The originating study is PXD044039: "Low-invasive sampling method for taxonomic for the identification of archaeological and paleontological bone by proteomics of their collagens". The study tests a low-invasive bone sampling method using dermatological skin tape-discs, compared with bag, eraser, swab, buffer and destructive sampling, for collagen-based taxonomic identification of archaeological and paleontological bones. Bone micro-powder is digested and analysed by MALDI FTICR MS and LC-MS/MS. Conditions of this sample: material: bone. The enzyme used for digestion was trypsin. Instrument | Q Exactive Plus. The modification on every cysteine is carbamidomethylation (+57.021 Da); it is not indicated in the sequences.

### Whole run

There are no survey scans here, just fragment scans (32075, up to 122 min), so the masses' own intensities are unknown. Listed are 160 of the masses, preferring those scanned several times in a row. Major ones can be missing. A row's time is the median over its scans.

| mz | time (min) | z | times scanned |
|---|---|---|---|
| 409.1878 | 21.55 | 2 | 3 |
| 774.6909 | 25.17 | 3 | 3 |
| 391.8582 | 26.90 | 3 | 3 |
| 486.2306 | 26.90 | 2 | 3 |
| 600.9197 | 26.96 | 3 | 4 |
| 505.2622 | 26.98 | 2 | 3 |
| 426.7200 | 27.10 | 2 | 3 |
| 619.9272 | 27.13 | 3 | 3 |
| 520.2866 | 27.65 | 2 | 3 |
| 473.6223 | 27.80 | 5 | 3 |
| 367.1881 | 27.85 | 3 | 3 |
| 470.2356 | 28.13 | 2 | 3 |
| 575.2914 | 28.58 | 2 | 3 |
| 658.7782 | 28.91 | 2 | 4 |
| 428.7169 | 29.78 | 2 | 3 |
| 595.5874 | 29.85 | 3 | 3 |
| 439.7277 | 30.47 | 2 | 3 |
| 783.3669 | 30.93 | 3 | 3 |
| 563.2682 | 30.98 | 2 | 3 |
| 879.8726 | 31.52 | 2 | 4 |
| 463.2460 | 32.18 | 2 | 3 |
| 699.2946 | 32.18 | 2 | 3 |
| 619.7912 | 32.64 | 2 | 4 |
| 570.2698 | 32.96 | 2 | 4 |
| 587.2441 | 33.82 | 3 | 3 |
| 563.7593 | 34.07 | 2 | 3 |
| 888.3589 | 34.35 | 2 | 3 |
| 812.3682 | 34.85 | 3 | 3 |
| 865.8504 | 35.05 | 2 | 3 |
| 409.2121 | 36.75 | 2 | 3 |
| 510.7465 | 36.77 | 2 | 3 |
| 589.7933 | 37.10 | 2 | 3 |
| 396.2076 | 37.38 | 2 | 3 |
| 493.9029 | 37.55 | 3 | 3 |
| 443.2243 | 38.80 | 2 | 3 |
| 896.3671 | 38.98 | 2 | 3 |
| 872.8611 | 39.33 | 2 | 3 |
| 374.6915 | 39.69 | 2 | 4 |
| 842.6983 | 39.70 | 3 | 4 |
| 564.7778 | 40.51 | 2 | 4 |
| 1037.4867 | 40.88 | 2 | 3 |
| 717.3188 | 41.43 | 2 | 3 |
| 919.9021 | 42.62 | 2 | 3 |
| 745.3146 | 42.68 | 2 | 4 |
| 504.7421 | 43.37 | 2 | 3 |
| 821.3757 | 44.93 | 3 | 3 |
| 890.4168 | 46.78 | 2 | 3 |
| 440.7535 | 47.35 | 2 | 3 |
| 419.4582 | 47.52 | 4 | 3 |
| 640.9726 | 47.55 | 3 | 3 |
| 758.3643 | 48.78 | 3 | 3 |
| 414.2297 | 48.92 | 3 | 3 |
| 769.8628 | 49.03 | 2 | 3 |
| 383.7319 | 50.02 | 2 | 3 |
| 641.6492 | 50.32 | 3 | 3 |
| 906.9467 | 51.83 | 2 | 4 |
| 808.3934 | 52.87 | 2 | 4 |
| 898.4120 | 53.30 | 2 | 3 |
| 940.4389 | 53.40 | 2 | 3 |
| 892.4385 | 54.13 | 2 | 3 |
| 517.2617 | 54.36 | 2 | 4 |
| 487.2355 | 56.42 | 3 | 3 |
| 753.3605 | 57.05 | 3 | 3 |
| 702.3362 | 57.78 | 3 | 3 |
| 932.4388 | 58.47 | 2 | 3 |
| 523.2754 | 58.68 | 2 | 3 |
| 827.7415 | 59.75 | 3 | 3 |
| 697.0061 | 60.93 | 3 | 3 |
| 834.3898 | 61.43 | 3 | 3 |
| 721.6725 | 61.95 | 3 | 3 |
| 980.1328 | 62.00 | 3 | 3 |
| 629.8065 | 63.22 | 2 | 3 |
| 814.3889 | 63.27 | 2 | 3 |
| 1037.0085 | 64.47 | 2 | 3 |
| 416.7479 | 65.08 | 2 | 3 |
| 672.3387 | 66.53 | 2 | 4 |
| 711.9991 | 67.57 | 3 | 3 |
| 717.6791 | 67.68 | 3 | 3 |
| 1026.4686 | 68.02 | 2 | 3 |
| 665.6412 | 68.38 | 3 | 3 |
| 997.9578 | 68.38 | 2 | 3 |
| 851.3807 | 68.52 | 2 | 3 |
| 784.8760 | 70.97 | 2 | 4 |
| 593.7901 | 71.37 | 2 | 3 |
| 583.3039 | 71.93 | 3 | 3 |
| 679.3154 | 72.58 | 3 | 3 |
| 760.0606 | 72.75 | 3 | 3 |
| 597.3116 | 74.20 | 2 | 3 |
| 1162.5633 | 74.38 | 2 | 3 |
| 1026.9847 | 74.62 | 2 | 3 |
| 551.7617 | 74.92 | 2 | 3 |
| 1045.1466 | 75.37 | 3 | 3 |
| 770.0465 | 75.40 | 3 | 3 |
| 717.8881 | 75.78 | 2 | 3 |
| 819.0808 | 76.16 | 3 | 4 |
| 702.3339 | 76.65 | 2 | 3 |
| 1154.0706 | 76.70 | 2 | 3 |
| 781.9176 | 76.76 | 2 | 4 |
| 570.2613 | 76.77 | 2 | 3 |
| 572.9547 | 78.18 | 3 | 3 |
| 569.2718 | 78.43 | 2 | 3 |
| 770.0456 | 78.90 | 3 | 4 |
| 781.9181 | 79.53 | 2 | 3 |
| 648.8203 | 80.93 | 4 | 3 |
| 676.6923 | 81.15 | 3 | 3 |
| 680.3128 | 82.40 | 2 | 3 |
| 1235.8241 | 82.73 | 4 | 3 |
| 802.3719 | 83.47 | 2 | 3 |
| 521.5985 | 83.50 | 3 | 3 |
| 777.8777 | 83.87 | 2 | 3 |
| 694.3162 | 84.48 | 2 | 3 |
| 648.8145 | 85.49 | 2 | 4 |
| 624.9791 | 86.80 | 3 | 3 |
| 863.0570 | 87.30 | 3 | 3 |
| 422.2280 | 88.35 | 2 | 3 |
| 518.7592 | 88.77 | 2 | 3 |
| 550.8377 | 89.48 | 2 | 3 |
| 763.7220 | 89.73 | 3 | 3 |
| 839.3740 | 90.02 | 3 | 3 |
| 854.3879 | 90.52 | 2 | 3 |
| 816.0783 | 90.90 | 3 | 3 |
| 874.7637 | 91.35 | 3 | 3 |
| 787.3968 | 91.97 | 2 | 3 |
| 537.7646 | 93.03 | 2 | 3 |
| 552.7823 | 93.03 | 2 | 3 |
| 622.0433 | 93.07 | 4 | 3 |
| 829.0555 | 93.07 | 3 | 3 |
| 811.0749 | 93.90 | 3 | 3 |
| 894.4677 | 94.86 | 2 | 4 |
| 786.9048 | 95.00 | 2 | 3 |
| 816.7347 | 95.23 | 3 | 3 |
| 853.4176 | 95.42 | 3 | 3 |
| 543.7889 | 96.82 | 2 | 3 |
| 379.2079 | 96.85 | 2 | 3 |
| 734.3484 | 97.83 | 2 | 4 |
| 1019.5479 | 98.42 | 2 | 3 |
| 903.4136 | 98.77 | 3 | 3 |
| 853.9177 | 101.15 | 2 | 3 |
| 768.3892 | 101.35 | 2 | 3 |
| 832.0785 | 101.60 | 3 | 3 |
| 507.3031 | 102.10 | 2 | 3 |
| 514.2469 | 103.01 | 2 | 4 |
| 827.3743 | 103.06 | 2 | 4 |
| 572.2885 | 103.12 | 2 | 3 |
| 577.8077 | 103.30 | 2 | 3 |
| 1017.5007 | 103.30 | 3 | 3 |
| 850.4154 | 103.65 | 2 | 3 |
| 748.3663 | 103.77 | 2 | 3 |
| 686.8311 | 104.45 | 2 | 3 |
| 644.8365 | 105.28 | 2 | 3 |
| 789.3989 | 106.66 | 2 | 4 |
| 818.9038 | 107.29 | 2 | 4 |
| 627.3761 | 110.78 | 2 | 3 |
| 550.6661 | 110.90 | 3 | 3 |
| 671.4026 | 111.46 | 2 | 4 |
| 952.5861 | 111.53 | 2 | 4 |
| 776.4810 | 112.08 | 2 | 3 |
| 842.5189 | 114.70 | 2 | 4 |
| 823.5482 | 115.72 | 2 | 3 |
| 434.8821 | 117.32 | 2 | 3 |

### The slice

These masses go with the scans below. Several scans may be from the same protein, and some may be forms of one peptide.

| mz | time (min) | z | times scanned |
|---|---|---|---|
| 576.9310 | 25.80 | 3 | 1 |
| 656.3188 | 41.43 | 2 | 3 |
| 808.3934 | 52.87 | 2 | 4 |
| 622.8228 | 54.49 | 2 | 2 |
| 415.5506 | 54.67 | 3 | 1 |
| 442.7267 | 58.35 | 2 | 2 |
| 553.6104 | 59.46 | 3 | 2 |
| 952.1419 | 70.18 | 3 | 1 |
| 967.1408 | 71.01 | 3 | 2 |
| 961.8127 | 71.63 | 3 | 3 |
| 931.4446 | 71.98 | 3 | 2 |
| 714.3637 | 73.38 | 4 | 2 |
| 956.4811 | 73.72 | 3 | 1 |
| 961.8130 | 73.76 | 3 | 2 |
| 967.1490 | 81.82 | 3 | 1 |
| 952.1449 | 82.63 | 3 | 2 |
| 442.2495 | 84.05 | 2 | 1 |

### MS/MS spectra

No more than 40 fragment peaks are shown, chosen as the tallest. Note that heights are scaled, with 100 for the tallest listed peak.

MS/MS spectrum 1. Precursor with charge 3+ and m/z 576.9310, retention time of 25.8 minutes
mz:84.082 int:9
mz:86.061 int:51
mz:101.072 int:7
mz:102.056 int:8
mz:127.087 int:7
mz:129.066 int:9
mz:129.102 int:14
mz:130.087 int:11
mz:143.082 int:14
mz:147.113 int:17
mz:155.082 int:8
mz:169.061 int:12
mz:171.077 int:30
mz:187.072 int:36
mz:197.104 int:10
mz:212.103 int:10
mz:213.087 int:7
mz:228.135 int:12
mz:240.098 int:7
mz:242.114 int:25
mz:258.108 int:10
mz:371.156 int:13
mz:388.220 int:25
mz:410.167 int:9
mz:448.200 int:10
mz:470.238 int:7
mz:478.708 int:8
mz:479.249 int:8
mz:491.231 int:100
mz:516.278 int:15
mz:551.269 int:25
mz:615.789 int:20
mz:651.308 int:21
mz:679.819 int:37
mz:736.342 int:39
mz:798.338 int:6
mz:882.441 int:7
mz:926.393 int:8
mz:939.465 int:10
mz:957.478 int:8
Top hit: EGAP[Oxidation]GAEGSP[Oxidation]GRDGAP[Oxidation]GAK, probability 0.75
Annotated peaks: 147.113: y1 | 388.220: y4 | 516.278: y6 | 957.478: y10 | 551.269: y12^2 | 615.789: y13^2 | 651.308: y14^2 | 679.819: y15^2 | 736.342: y16^2 | 491.231: y16^3 | 187.072: b2 | 258.108: b3 | 371.156: b4 | 129.102: y1-H2O | 130.087: y1-NH3 | 939.465: y10-H2O | 470.238: y10-H2O^2 | 169.061: b2-H2O | 240.098: b3-H2O | 410.167: b5-H2O | 102.056: a1 | 101.072: int(GA-CO) | 129.066: int(GA) | 143.082: int(P[Oxidation]G-CO) | 171.077: int(P[Oxidation]G) | 242.114: int(GAP[Oxidation]) | 84.082: imm. K-NH3

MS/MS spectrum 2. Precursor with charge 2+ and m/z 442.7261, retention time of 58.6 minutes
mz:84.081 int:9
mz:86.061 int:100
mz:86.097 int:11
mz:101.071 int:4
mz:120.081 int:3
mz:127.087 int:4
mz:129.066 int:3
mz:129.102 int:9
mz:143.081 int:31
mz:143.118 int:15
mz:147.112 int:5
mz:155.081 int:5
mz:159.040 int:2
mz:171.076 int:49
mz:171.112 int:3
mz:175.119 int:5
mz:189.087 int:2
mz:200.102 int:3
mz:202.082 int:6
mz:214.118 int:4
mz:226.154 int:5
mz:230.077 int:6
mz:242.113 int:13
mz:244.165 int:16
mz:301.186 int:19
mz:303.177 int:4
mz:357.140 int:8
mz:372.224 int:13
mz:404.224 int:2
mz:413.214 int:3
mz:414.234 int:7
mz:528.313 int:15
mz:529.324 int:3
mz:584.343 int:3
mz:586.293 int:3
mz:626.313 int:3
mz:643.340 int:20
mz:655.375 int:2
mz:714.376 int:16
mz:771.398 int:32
Top hit: PGSDGVAGPK, probability 0.99
Annotated peaks: 147.112: y1 | 244.165: y2 | 301.186: y3 | 372.224: y4 | 528.313: y6 | 643.340: y7 | 155.081: b2 | 242.113: b3 | 357.140: b4 | 129.102: y1-H2O | 226.154: y2-H2O | 626.313: y7-NH3 | 127.087: a2 | 214.118: a3 | 84.081: imm. K-NH3

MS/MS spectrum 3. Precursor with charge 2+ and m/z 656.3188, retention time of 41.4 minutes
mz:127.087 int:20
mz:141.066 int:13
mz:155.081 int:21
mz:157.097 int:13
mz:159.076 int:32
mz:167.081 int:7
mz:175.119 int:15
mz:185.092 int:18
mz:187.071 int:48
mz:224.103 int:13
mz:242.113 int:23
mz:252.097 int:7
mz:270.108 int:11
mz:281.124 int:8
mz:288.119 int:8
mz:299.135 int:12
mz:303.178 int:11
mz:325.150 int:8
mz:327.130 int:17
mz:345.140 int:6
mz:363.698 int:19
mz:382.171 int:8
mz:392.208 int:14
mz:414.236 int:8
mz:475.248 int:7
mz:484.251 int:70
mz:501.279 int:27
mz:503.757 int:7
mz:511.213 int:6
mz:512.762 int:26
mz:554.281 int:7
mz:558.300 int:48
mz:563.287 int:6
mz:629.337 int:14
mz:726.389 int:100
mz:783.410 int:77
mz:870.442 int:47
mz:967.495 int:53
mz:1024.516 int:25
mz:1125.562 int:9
Top hit: GETGPSGPAGPTGAR, probability 0.99
Annotated peaks: 175.119: y1 | 303.178: y3 | 501.279: y5 | 558.300: y6 | 629.337: y7 | 726.389: y8 | 363.698: y8^2 | 783.410: y9 | 392.208: y9^2 | 870.442: y10 | 967.495: y11 | 484.251: y11^2 | 1024.516: y12 | 512.762: y12^2 | 1125.562: y13 | 563.287: y13^2 | 187.071: b2 | 288.119: b3 | 345.140: b4 | 475.248: y11-H2O^2 | 503.757: y12-H2O^2 | 554.281: y13-H2O^2 | 270.108: b3-H2O | 327.130: b4-H2O | 511.213: b6-H2O | 159.076: a2 | 127.087: int(GP-CO) | 155.081: int(GP) | 157.097: int(PS-CO) | 167.081: int(PS-H2O) | 185.092: int(PS) | 224.103: int(GPS-H2O) | 242.113: int(GPS) | 299.135: int(GPSG)

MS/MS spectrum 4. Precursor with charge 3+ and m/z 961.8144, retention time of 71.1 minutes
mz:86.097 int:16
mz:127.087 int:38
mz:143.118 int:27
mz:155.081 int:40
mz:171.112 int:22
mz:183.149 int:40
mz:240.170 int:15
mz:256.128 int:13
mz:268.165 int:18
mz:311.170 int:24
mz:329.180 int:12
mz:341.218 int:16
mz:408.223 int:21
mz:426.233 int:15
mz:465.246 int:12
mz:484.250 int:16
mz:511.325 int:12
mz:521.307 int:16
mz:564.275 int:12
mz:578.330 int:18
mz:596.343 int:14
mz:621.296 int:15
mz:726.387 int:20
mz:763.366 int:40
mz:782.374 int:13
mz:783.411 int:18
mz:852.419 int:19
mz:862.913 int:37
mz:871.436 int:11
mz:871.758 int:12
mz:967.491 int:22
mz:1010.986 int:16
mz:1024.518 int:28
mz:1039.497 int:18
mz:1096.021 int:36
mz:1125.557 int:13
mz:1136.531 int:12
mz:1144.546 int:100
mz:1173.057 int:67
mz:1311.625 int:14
Top hit: GITGPIGPP[Oxidation]GPAGAP[Oxidation]GDKGETGPSGPAGPTGAR, probability 0.20; or GLTGPIGPP[Oxidation]GPAGAP[Oxidation]GDKGETGPSGPAGPTGAR, probability 0.20
Annotated peaks for the first candidate: 726.387: y8 | 783.411: y9 | 967.491: y11 | 484.250: y11^2 | 1024.518: y12 | 1125.557: y13 | 1311.625: y15 | 862.913: y19^2 | 1010.986: y23^2 | 1039.497: y24^2 | 1096.021: y25^2 | 1144.546: y26^2 | 1173.057: y27^2 | 171.112: b2 | 329.180: b4 | 426.233: b5 | 596.343: b7 | 311.170: b4-H2O | 408.223: b5-H2O | 521.307: b6-H2O | 578.330: b7-H2O | 143.118: a2 | 127.087: int(GP-CO) | 155.081: int(GP) | 256.128: int(TGP) | 268.165: int(GPI) | 86.097: imm. L/I

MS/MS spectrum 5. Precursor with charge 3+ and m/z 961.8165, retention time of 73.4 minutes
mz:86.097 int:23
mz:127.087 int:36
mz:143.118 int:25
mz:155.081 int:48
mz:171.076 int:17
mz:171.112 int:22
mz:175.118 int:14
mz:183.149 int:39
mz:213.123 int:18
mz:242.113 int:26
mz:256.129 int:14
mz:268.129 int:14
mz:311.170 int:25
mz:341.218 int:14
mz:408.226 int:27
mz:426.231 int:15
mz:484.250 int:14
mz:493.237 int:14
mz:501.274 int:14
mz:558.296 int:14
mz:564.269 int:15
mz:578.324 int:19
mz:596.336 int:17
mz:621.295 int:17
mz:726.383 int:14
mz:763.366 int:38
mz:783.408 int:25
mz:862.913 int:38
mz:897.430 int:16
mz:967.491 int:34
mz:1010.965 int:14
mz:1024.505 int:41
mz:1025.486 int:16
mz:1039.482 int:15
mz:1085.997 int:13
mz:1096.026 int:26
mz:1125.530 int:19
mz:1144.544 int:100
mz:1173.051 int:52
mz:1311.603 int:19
Top hit: GITGPIGPP[Oxidation]GPAGAP[Oxidation]GDKGETGPSGPAGPTGAR, probability 0.20; or GLTGPIGPP[Oxidation]GPAGAP[Oxidation]GDKGETGPSGPAGPTGAR, probability 0.20
Annotated peaks for the first candidate: 175.118: y1 | 501.274: y5 | 558.296: y6 | 726.383: y8 | 783.408: y9 | 967.491: y11 | 484.250: y11^2 | 1024.505: y12 | 1311.603: y15 | 862.913: y19^2 | 1010.965: y23^2 | 1039.482: y24^2 | 1096.026: y25^2 | 1144.544: y26^2 | 1173.051: y27^2 | 171.112: b2 | 426.231: b5 | 596.336: b7 | 311.170: b4-H2O | 408.226: b5-H2O | 578.324: b7-H2O | 143.118: a2 | 127.087: int(GP-CO) | 155.081: int(GP) | 171.076: int(P[Oxidation]G) | 242.113: int(GAP[Oxidation]) | 256.129: int(TGP) | 268.129: int(GPP[Oxidation]) | 493.237: int(PP[Oxidation]GPAG) | 86.097: imm. L/I

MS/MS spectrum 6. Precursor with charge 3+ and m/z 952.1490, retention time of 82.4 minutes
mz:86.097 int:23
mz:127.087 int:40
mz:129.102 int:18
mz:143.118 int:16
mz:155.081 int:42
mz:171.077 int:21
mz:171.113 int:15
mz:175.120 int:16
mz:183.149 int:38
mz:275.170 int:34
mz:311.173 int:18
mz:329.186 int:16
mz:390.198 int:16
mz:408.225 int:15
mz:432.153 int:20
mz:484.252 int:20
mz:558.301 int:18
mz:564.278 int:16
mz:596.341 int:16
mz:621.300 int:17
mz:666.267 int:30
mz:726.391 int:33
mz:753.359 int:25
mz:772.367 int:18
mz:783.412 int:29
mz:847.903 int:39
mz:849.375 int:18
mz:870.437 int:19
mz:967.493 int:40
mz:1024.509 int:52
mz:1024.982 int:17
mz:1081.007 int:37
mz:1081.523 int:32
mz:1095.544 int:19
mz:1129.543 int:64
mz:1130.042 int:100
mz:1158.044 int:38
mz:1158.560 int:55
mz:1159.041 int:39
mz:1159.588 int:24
Top hit: GITGPIGPPGPAGAPGDKGETGPSGPAGPTGAR as its M+3 isotope, probability 0.45; or GLTGPIGPPGPAGAPGDKGETGPSGPAGPTGAR as its M+3 isotope, probability 0.45
Annotated peaks for the first candidate: 175.120: y1 | 558.301: y6 | 726.391: y8 | 783.412: y9 | 870.437: y10 | 967.493: y11 | 484.252: y11^2 | 1024.509: y12 | 171.113: b2 | 329.186: b4 | 596.341: b7 | 311.173: b4-H2O | 408.225: b5-H2O | 143.118: a2 | 86.097: imm. L/I

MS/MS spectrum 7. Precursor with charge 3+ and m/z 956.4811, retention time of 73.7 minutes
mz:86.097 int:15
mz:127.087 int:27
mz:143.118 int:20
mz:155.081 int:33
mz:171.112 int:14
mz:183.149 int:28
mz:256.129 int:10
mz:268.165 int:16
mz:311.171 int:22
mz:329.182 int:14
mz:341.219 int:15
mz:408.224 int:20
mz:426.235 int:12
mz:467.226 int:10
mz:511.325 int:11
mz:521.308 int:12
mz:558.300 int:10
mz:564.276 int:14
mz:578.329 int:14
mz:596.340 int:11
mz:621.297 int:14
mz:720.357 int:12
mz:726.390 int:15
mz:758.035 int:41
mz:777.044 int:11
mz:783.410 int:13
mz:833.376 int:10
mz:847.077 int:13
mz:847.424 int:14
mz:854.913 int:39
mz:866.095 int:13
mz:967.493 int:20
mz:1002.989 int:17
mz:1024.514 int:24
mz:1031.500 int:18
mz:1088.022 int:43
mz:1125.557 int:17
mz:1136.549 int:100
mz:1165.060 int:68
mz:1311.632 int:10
Top hit: GITGPIGPP[Oxidation]GPAGAPGDKGETGPSGPAGPTGAR, probability 0.45; or GLTGPIGPP[Oxidation]GPAGAPGDKGETGPSGPAGPTGAR, probability 0.45
Annotated peaks for the first candidate: 558.300: y6 | 726.390: y8 | 783.410: y9 | 967.493: y11 | 1024.514: y12 | 1125.557: y13 | 1311.632: y15 | 720.357: y16^2 | 854.913: y19^2 | 1002.989: y23^2 | 1031.500: y24^2 | 1088.022: y25^2 | 1136.549: y26^2 | 1165.060: y27^2 | 866.095: y30^3 | 171.112: b2 | 329.182: b4 | 426.235: b5 | 596.340: b7 | 311.171: b4-H2O | 408.224: b5-H2O | 521.308: b6-H2O | 578.329: b7-H2O | 143.118: a2 | 127.087: int(GP-CO) | 155.081: int(GP) | 256.129: int(TGP) | 268.165: int(GPI) | 467.226: int(P[Oxidation]GPAGA) | 86.097: imm. L/I

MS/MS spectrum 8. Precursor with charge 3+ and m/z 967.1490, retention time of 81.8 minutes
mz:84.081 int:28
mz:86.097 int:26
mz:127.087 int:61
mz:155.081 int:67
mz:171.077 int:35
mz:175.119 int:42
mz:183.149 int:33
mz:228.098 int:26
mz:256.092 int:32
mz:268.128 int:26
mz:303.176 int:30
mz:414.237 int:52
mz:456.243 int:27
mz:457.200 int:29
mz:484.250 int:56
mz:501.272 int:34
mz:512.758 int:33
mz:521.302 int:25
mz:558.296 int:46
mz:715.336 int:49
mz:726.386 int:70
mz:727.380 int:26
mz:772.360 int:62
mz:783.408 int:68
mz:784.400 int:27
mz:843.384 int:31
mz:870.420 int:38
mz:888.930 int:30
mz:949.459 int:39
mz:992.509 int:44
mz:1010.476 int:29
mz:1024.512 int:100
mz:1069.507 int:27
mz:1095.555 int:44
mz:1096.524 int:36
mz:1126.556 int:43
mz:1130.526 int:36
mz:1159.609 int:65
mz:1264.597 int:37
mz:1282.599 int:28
Top hit: GITGPIGP[Oxidation]P[Oxidation]GPAGAP[Oxidation]GDKGETGPSGPAGPTGAR, probability 0.15; or GITGPIGPP[Oxidation]GP[Oxidation]AGAP[Oxidation]GDKGETGPSGPAGPTGAR, probability 0.15; or GITGP[Oxidation]IGPP[Oxidation]GPAGAP[Oxidation]GDKGETGPSGPAGPTGAR, probability 0.05
Annotated peaks for the first candidate: 175.119: y1 | 303.176: y3 | 501.272: y5 | 558.296: y6 | 726.386: y8 | 783.408: y9 | 484.250: y11^2 | 1024.512: y12 | 512.758: y12^2 | 521.302: b6-H2O | 268.128: int(P[Oxidation]GP) | 84.081: imm. K-NH3 | 86.097: imm. L/I

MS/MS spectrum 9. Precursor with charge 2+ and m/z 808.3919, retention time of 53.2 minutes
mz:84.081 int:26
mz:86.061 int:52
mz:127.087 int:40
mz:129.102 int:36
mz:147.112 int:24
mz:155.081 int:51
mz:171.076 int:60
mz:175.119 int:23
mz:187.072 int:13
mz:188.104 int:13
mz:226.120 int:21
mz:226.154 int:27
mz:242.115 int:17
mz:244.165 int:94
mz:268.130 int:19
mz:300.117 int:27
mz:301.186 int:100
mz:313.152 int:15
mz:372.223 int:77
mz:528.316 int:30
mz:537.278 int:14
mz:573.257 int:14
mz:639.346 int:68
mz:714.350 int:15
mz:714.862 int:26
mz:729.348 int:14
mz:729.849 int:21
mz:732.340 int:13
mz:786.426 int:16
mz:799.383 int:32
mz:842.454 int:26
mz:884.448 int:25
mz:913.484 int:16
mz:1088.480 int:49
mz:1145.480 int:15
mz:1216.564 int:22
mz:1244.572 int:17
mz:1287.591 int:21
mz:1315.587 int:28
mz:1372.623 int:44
Top hit: GGP[Oxidation]GSRGFPGSDGVAGPK, probability 0.35
Annotated peaks: 147.112: y1 | 244.165: y2 | 301.186: y3 | 372.223: y4 | 528.316: y6 | 884.448: y10 | 732.340: b8 | 1088.480: b12 | 1145.480: b13 | 573.257: b13^2 | 1244.572: b14 | 1315.587: b15 | 1372.623: b16 | 129.102: y1-H2O | 226.154: y2-H2O | 1216.564: a14 | 799.383: prec-H2O^2 | 127.087: int(PG-CO) | 155.081: int(PG) | 171.076: int(GP[Oxidation]) | 226.120: int(AGP) | 242.115: int(PGS) | 84.081: imm. K-NH3

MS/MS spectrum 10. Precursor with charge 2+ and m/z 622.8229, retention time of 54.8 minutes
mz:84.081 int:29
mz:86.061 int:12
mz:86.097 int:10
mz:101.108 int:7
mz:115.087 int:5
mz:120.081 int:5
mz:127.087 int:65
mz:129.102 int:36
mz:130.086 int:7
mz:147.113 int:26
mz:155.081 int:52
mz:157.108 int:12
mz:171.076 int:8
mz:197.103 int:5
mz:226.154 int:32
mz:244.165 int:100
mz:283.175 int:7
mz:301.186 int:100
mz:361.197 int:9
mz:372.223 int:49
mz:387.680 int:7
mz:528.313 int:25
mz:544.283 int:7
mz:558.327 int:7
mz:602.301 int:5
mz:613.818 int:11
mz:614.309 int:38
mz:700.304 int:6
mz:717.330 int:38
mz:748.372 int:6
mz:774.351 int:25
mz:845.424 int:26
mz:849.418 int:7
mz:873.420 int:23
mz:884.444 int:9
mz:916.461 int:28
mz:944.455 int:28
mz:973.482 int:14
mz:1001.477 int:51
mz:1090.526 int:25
Relative to scan 2, this peptide measures about 360.19 Da heavier. Recurring here: that scan's y1, y2, y3, y4 and y6. Shifted by that mass: scan 2's b3 to 602.301 (b6 here), b4 to 717.330 (b7 here).
Top hit: RGFPGSDGVAGPK, probability 0.99
Annotated peaks: 147.113: y1 | 244.165: y2 | 301.186: y3 | 372.223: y4 | 528.313: y6 | 884.444: y10 | 361.197: b3 | 602.301: b6 | 717.330: b7 | 774.351: b8 | 387.680: b8^2 | 873.420: b9 | 944.455: b10 | 1001.477: b11 | 129.102: y1-H2O | 130.086: y1-NH3 | 226.154: y2-H2O | 283.175: y3-H2O | 197.103: b2-NH3 | 700.304: b7-NH3 | 845.424: a9 | 916.461: a10 | 973.482: a11 | 613.818: prec-H2O^2 | 614.309: prec-NH3^2 | 127.087: int(PG-CO) | 155.081: int(PG) | 84.081: imm. K-NH3 | 101.108: imm. K | 120.081: imm. F

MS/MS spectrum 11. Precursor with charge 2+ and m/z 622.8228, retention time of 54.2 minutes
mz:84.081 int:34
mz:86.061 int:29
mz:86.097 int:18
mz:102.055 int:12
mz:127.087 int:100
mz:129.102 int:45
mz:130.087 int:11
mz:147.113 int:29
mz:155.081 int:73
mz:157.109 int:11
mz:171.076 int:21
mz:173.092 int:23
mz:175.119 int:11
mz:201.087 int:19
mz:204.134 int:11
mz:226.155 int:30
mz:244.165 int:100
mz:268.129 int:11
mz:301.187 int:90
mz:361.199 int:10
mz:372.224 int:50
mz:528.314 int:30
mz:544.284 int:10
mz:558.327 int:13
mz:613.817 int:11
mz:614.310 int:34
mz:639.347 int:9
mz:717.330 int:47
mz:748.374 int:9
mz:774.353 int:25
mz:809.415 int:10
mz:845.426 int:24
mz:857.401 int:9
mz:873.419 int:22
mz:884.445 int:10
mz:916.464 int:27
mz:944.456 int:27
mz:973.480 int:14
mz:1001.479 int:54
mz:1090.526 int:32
The same precursor as scan 10. Recurring here: scan 10's b10, b11, y1, y2, y3, y4, y6 and y10.
Top hit: RGFPGSDGVAGPK, probability 0.99
Annotated peaks: 147.113: y1 | 244.165: y2 | 301.187: y3 | 372.224: y4 | 528.314: y6 | 884.445: y10 | 361.199: b3 | 717.330: b7 | 774.353: b8 | 873.419: b9 | 944.456: b10 | 1001.479: b11 | 129.102: y1-H2O | 130.087: y1-NH3 | 226.155: y2-H2O | 845.426: a9 | 916.464: a10 | 973.480: a11 | 613.817: prec-H2O^2 | 614.310: prec-NH3^2 | 127.087: int(PG-CO) | 155.081: int(PG) | 84.081: imm. K-NH3

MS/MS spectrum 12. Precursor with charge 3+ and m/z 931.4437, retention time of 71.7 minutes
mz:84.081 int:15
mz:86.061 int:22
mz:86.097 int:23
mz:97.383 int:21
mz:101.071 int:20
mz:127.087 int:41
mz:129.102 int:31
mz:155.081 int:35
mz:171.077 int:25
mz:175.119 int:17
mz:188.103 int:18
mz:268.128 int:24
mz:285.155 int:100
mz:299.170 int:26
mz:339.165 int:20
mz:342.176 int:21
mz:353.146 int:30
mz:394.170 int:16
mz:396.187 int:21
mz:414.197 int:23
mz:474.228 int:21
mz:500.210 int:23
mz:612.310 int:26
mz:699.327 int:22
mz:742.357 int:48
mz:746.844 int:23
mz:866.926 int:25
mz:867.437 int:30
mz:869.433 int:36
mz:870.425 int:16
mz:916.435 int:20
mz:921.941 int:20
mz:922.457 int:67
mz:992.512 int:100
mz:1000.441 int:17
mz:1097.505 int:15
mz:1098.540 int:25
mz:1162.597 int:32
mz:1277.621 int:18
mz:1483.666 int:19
Top hit: GEQGPAGPP[Oxidation]GFQGLPGPSGTAGEAGKP[Oxidation]GER, probability 0.35
Annotated peaks: 175.119: y1 | 474.228: y4 | 916.435: y9 | 742.357: y16^2 | 1098.540: y23^2 | 84.081: imm. K-NH3 | 86.097: imm. L/I | 101.071: imm. Q

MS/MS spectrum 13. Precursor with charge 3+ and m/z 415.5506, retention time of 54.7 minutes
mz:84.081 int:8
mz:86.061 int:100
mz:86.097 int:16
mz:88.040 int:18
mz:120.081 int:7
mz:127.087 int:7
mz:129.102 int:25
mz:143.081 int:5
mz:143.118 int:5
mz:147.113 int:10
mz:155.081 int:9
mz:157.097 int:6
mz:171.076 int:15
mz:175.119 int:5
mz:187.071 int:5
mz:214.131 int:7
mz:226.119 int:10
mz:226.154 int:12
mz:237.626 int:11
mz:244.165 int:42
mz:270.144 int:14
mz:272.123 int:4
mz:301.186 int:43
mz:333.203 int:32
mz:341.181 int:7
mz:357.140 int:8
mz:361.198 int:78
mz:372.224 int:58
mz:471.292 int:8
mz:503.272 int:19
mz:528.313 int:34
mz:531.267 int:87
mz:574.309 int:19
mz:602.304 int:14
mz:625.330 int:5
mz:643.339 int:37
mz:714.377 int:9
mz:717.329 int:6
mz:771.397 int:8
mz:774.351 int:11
The same neutral mass as scan 11, in a different charge state and at about the same time. Shared peaks include scan 11's b3, b7, b8, y1, y2, y3, y4 and y6.
Top hit: RGFPGSDGVAGPK, probability 0.99
Annotated peaks: 147.113: y1 | 244.165: y2 | 301.186: y3 | 372.224: y4 | 471.292: y5 | 528.313: y6 | 643.339: y7 | 214.131: b2 | 361.198: b3 | 602.304: b6 | 717.329: b7 | 774.351: b8 | 129.102: y1-H2O | 226.154: y2-H2O | 625.330: y7-H2O | 333.203: a3 | 574.309: a6 | 127.087: int(PG-CO) | 155.081: int(PG) | 157.097: int(GV) | 226.119: int(AGP) | 272.123: int(DGV) | 357.140: int(PGSD) | 84.081: imm. K-NH3 | 88.040: imm. D | 120.081: imm. F

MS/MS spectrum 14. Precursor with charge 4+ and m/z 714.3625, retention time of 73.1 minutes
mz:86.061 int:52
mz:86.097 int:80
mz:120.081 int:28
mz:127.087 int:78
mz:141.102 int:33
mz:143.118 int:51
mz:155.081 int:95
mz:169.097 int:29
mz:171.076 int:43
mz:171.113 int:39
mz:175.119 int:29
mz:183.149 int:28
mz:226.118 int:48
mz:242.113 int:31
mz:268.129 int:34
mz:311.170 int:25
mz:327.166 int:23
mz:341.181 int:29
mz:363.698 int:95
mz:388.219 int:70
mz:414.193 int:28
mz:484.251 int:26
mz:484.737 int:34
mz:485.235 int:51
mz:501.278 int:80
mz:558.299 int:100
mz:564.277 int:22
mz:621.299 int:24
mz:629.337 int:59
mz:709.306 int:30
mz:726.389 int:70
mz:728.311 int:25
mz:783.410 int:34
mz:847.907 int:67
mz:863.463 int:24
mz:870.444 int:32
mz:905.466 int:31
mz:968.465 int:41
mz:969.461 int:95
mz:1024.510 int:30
Top hit: GITGPIGPPGPAGAPGDKGETGPSGPAGPTGAR as its M+3 isotope, probability 0.45; or GLTGPIGPPGPAGAPGDKGETGPSGPAGPTGAR as its M+3 isotope, probability 0.45
Annotated peaks for the first candidate: 175.119: y1 | 501.278: y5 | 558.299: y6 | 629.337: y7 | 726.389: y8 | 363.698: y8^2 | 783.410: y9 | 870.444: y10 | 484.251: y11^2 | 1024.510: y12 | 171.113: b2 | 311.170: b4-H2O | 905.466: b21-H2O^2 | 143.118: a2 | 127.087: int(GP-CO) | 141.102: int(PA-CO) | 155.081: int(GP) | 169.097: int(PA) | 226.118: int(GPA) | 242.113: int(GPS) | 327.166: int(AGPT) | 86.097: imm. L/I

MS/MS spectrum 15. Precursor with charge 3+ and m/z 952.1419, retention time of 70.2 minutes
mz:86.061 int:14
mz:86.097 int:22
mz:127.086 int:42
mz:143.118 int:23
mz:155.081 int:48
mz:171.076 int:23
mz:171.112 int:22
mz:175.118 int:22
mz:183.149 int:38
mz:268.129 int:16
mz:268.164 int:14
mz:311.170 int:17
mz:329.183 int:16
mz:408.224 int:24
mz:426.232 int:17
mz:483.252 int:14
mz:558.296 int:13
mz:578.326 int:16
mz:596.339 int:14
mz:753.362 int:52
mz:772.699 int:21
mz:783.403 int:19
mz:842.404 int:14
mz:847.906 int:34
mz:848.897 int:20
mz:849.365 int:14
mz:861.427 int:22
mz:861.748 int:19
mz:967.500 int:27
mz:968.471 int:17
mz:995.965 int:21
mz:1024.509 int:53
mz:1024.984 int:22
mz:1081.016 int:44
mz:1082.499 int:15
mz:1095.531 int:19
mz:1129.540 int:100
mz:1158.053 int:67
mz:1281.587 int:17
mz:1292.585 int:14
Top hit: GITGPIGPPGPAGAPGDKGETGPSGPAGPTGAR as its M+3 isotope, probability 0.45; or GLTGPIGPPGPAGAPGDKGETGPSGPAGPTGAR as its M+3 isotope, probability 0.45
Annotated peaks for the first candidate: 175.118: y1 | 558.296: y6 | 783.403: y9 | 967.500: y11 | 1024.509: y12 | 171.112: b2 | 329.183: b4 | 426.232: b5 | 596.339: b7 | 311.170: b4-H2O | 408.224: b5-H2O | 578.326: b7-H2O | 143.118: a2 | 268.164: int(GPI) | 86.097: imm. L/I

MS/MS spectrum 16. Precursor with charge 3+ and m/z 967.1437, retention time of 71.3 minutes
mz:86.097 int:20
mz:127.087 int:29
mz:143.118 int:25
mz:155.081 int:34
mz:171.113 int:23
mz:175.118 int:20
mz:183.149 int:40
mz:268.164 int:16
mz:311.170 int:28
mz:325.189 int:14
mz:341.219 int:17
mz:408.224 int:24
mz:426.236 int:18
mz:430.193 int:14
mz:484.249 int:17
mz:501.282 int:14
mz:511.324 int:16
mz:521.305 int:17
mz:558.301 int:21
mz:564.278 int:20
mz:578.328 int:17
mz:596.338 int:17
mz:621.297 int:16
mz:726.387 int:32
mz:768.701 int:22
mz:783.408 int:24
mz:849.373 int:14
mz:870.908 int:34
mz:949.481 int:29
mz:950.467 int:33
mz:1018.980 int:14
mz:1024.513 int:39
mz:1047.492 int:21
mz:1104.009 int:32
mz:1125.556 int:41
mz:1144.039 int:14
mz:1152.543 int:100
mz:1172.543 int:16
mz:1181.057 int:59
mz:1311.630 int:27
Top hit: GITGPIGPP[Oxidation]GP[Oxidation]AGAP[Oxidation]GDKGETGPSGPAGPTGAR, probability 0.35; or GLTGPIGPP[Oxidation]GP[Oxidation]AGAP[Oxidation]GDKGETGPSGPAGPTGAR, probability 0.35
Annotated peaks for the first candidate: 175.118: y1 | 501.282: y5 | 558.301: y6 | 726.387: y8 | 783.408: y9 | 484.249: y11^2 | 1024.513: y12 | 1125.556: y13 | 1311.630: y15 | 1018.980: y23^2 | 1047.492: y24^2 | 1104.009: y25^2 | 1152.543: y26^2 | 1181.057: y27^2 | 171.113: b2 | 426.236: b5 | 596.338: b7 | 949.481: y11-H2O | 950.467: y11-NH3 | 1144.039: y26-NH3^2 | 1172.543: y27-NH3^2 | 311.170: b4-H2O | 408.224: b5-H2O | 521.305: b6-H2O | 578.328: b7-H2O | 143.118: a2 | 127.087: int(GP-CO) | 155.081: int(GP) | 268.164: int(GPI) | 325.189: int(GPIG) | 430.193: int(DKGE) | 86.097: imm. L/I

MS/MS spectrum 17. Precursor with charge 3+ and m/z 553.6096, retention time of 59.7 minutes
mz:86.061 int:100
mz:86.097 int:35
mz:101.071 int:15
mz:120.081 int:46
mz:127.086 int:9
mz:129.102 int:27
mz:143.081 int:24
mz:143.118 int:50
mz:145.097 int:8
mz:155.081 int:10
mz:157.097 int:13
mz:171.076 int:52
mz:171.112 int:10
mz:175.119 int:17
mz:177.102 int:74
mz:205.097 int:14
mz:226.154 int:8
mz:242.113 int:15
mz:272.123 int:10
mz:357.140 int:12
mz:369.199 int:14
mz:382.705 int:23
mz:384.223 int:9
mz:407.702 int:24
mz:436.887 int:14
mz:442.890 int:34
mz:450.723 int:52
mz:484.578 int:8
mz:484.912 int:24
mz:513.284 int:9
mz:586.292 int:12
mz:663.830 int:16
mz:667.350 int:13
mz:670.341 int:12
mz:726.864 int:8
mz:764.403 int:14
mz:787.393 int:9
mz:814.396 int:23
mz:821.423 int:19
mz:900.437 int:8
Top hit: GFPGSDGVAGPKGPAGER as its M+3 isotope, probability 0.45
Annotated peaks: 175.119: y1 | 586.292: y6 | 484.578: y16^3 | 205.097: b2 | 177.102: a2 | 120.081: imm. F | 484.912: y16^3+i

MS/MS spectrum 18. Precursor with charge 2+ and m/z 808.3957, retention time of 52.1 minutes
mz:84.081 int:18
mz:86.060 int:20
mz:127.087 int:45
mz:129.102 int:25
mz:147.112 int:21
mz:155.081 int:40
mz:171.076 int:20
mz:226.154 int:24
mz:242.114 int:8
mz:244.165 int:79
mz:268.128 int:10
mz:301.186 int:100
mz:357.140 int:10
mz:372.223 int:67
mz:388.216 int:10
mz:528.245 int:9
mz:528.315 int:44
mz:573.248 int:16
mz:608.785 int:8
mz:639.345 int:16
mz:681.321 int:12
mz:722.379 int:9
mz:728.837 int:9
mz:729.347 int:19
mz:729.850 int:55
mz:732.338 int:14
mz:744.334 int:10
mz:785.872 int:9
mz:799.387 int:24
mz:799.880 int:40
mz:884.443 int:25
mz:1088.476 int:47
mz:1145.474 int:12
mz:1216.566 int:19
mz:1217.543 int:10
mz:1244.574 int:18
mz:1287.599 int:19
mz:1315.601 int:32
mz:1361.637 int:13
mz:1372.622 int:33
Top hit: GGP[Oxidation]GSRGFPGSDGVAGPK, probability 0.35
Annotated peaks: 147.112: y1 | 244.165: y2 | 301.186: y3 | 372.223: y4 | 528.315: y6 | 884.443: y10 | 528.245: b6 | 732.338: b8 | 1088.476: b12 | 573.248: b13^2 | 1244.574: b14 | 1315.601: b15 | 1372.622: b16 | 129.102: y1-H2O | 226.154: y2-H2O | 1216.566: a14 | 1287.599: a15 | 799.387: prec-H2O^2 | 799.880: prec-NH3^2 | 127.087: int(PG-CO) | 155.081: int(PG) | 171.076: int(GP[Oxidation]) | 242.114: int(PGS) | 357.140: int(PGSD) | 84.081: imm. K-NH3

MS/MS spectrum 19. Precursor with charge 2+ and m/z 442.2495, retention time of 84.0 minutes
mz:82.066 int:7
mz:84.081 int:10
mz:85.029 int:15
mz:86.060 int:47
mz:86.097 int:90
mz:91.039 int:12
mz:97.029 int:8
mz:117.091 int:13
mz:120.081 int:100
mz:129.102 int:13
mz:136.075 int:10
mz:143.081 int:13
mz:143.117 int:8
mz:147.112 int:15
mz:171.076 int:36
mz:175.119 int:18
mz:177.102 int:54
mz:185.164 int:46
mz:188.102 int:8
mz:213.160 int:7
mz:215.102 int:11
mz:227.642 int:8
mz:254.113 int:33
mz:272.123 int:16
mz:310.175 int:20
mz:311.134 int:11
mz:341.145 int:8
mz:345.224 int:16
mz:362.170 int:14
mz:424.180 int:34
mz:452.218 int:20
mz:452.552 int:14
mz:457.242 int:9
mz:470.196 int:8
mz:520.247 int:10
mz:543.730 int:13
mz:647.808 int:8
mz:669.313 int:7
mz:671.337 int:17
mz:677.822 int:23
Top hit: VIDVFYK, probability 0.45
Annotated peaks: 147.112: y1 | 310.175: y2 | 457.242: y3 | 671.337: y5 | 213.160: b2 | 129.102: y1-H2O | 185.164: a2 | 362.170: int(DVF) | 84.081: imm. K-NH3 | 86.097: imm. L/I | 120.081: imm. F | 136.075: imm. Y

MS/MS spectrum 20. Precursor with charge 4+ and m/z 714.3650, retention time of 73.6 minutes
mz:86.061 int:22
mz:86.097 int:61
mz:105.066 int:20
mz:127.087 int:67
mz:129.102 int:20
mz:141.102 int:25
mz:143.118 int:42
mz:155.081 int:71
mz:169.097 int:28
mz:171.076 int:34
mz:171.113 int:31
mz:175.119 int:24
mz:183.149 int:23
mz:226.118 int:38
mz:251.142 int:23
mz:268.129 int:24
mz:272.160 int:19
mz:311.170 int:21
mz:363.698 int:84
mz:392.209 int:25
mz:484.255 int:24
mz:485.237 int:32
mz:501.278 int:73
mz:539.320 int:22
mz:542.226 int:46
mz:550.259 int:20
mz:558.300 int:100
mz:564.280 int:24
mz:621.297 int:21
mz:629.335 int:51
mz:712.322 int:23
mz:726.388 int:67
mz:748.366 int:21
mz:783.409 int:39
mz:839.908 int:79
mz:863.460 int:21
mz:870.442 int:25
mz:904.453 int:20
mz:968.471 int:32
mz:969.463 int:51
Top hit: GITGPIGPPGPAGAPGDKGETGPSGPAGPTGAR as its M+3 isotope, probability 0.45; or GLTGPIGPPGPAGAPGDKGETGPSGPAGPTGAR as its M+3 isotope, probability 0.45
Annotated peaks for the first candidate: 175.119: y1 | 501.278: y5 | 251.142: y5^2 | 558.300: y6 | 629.335: y7 | 726.388: y8 | 363.698: y8^2 | 783.409: y9 | 392.209: y9^2 | 870.442: y10 | 484.255: y11^2 | 171.113: b2 | 272.160: b3 | 539.320: b6 | 311.170: b4-H2O | 143.118: a2 | 127.087: int(GP-CO) | 141.102: int(PA-CO) | 155.081: int(GP) | 169.097: int(PA) | 226.118: int(GPA) | 86.097: imm. L/I

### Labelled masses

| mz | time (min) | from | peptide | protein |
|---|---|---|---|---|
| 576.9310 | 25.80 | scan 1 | EGAP[Oxidation]GAEGSP[Oxidation]GRDGAP[Oxidation]GAK (uncertain) | COL1A1, if the peptide is right |
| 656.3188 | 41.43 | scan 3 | GETGPSGPAGPTGAR | COL1A1 |
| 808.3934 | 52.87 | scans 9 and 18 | GGP[Oxidation]GSRGFPGSDGVAGPK (only a guess) | COL1A1, if the peptide is right |
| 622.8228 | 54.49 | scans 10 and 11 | RGFPGSDGVAGPK | COL1A1 |
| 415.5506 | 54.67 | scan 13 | RGFPGSDGVAGPK | COL1A1 |
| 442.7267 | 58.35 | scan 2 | PGSDGVAGPK | COL1A1 |
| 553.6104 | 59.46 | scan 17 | GFPGSDGVAGPKGPAGER as its M+3 isotope (only a guess) | COL1A1, if the peptide is right |
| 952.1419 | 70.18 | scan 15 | GITGPIGPPGPAGAPGDKGETGPSGPAGPTGAR as its M+3 isotope (I or L uncertain) | COL1A1 |
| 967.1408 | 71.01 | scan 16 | GITGPIGPP[Oxidation]GP[Oxidation]AGAP[Oxidation]GDKGETGPSGPAGPTGAR (only a guess) | COL1A1, if the peptide is right |
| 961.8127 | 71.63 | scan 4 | GITGPIGPP[Oxidation]GPAGAP[Oxidation]GDKGETGPSGPAGPTGAR (only a guess) | COL1A1, if the peptide is right |
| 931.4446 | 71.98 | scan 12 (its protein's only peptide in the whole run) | GEQGPAGPP[Oxidation]GFQGLPGPSGTAGEAGKP[Oxidation]GER (only a guess) | Col1a2, if the peptide is right (rests on one peptide) |
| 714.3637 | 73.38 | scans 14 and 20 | GITGPIGPPGPAGAPGDKGETGPSGPAGPTGAR as its M+3 isotope (I or L uncertain) | COL1A1 |
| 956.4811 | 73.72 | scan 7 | GITGPIGPP[Oxidation]GPAGAPGDKGETGPSGPAGPTGAR (I or L uncertain) | COL1A1 |
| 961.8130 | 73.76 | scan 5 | GITGPIGPP[Oxidation]GPAGAP[Oxidation]GDKGETGPSGPAGPTGAR (only a guess) | COL1A1, if the peptide is right |
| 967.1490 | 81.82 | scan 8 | GITGPIGP[Oxidation]P[Oxidation]GPAGAP[Oxidation]GDKGETGPSGPAGPTGAR (only a guess) | COL1A1, if the peptide is right |
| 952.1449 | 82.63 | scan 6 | GITGPIGPPGPAGAPGDKGETGPSGPAGPTGAR as its M+3 isotope (I or L uncertain) | COL1A1 |
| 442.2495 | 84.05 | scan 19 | VIDVFYK (only a guess) | FLG2 of Homo sapiens, a contaminant, if the peptide is right |

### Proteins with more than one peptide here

- Scans 2, 3, 6, 7, 10, 11, 13, 14, 15 and 20: 4 peptides of Collagen type I alpha 1 chain (COL1A1, A0A452FHU9, Capra hircus). These scans cover residues 492-504 and 763-795 of its 1463 residues. Scans 1, 4, 5, 8, 9, 16, 17 and 18 may belong here too.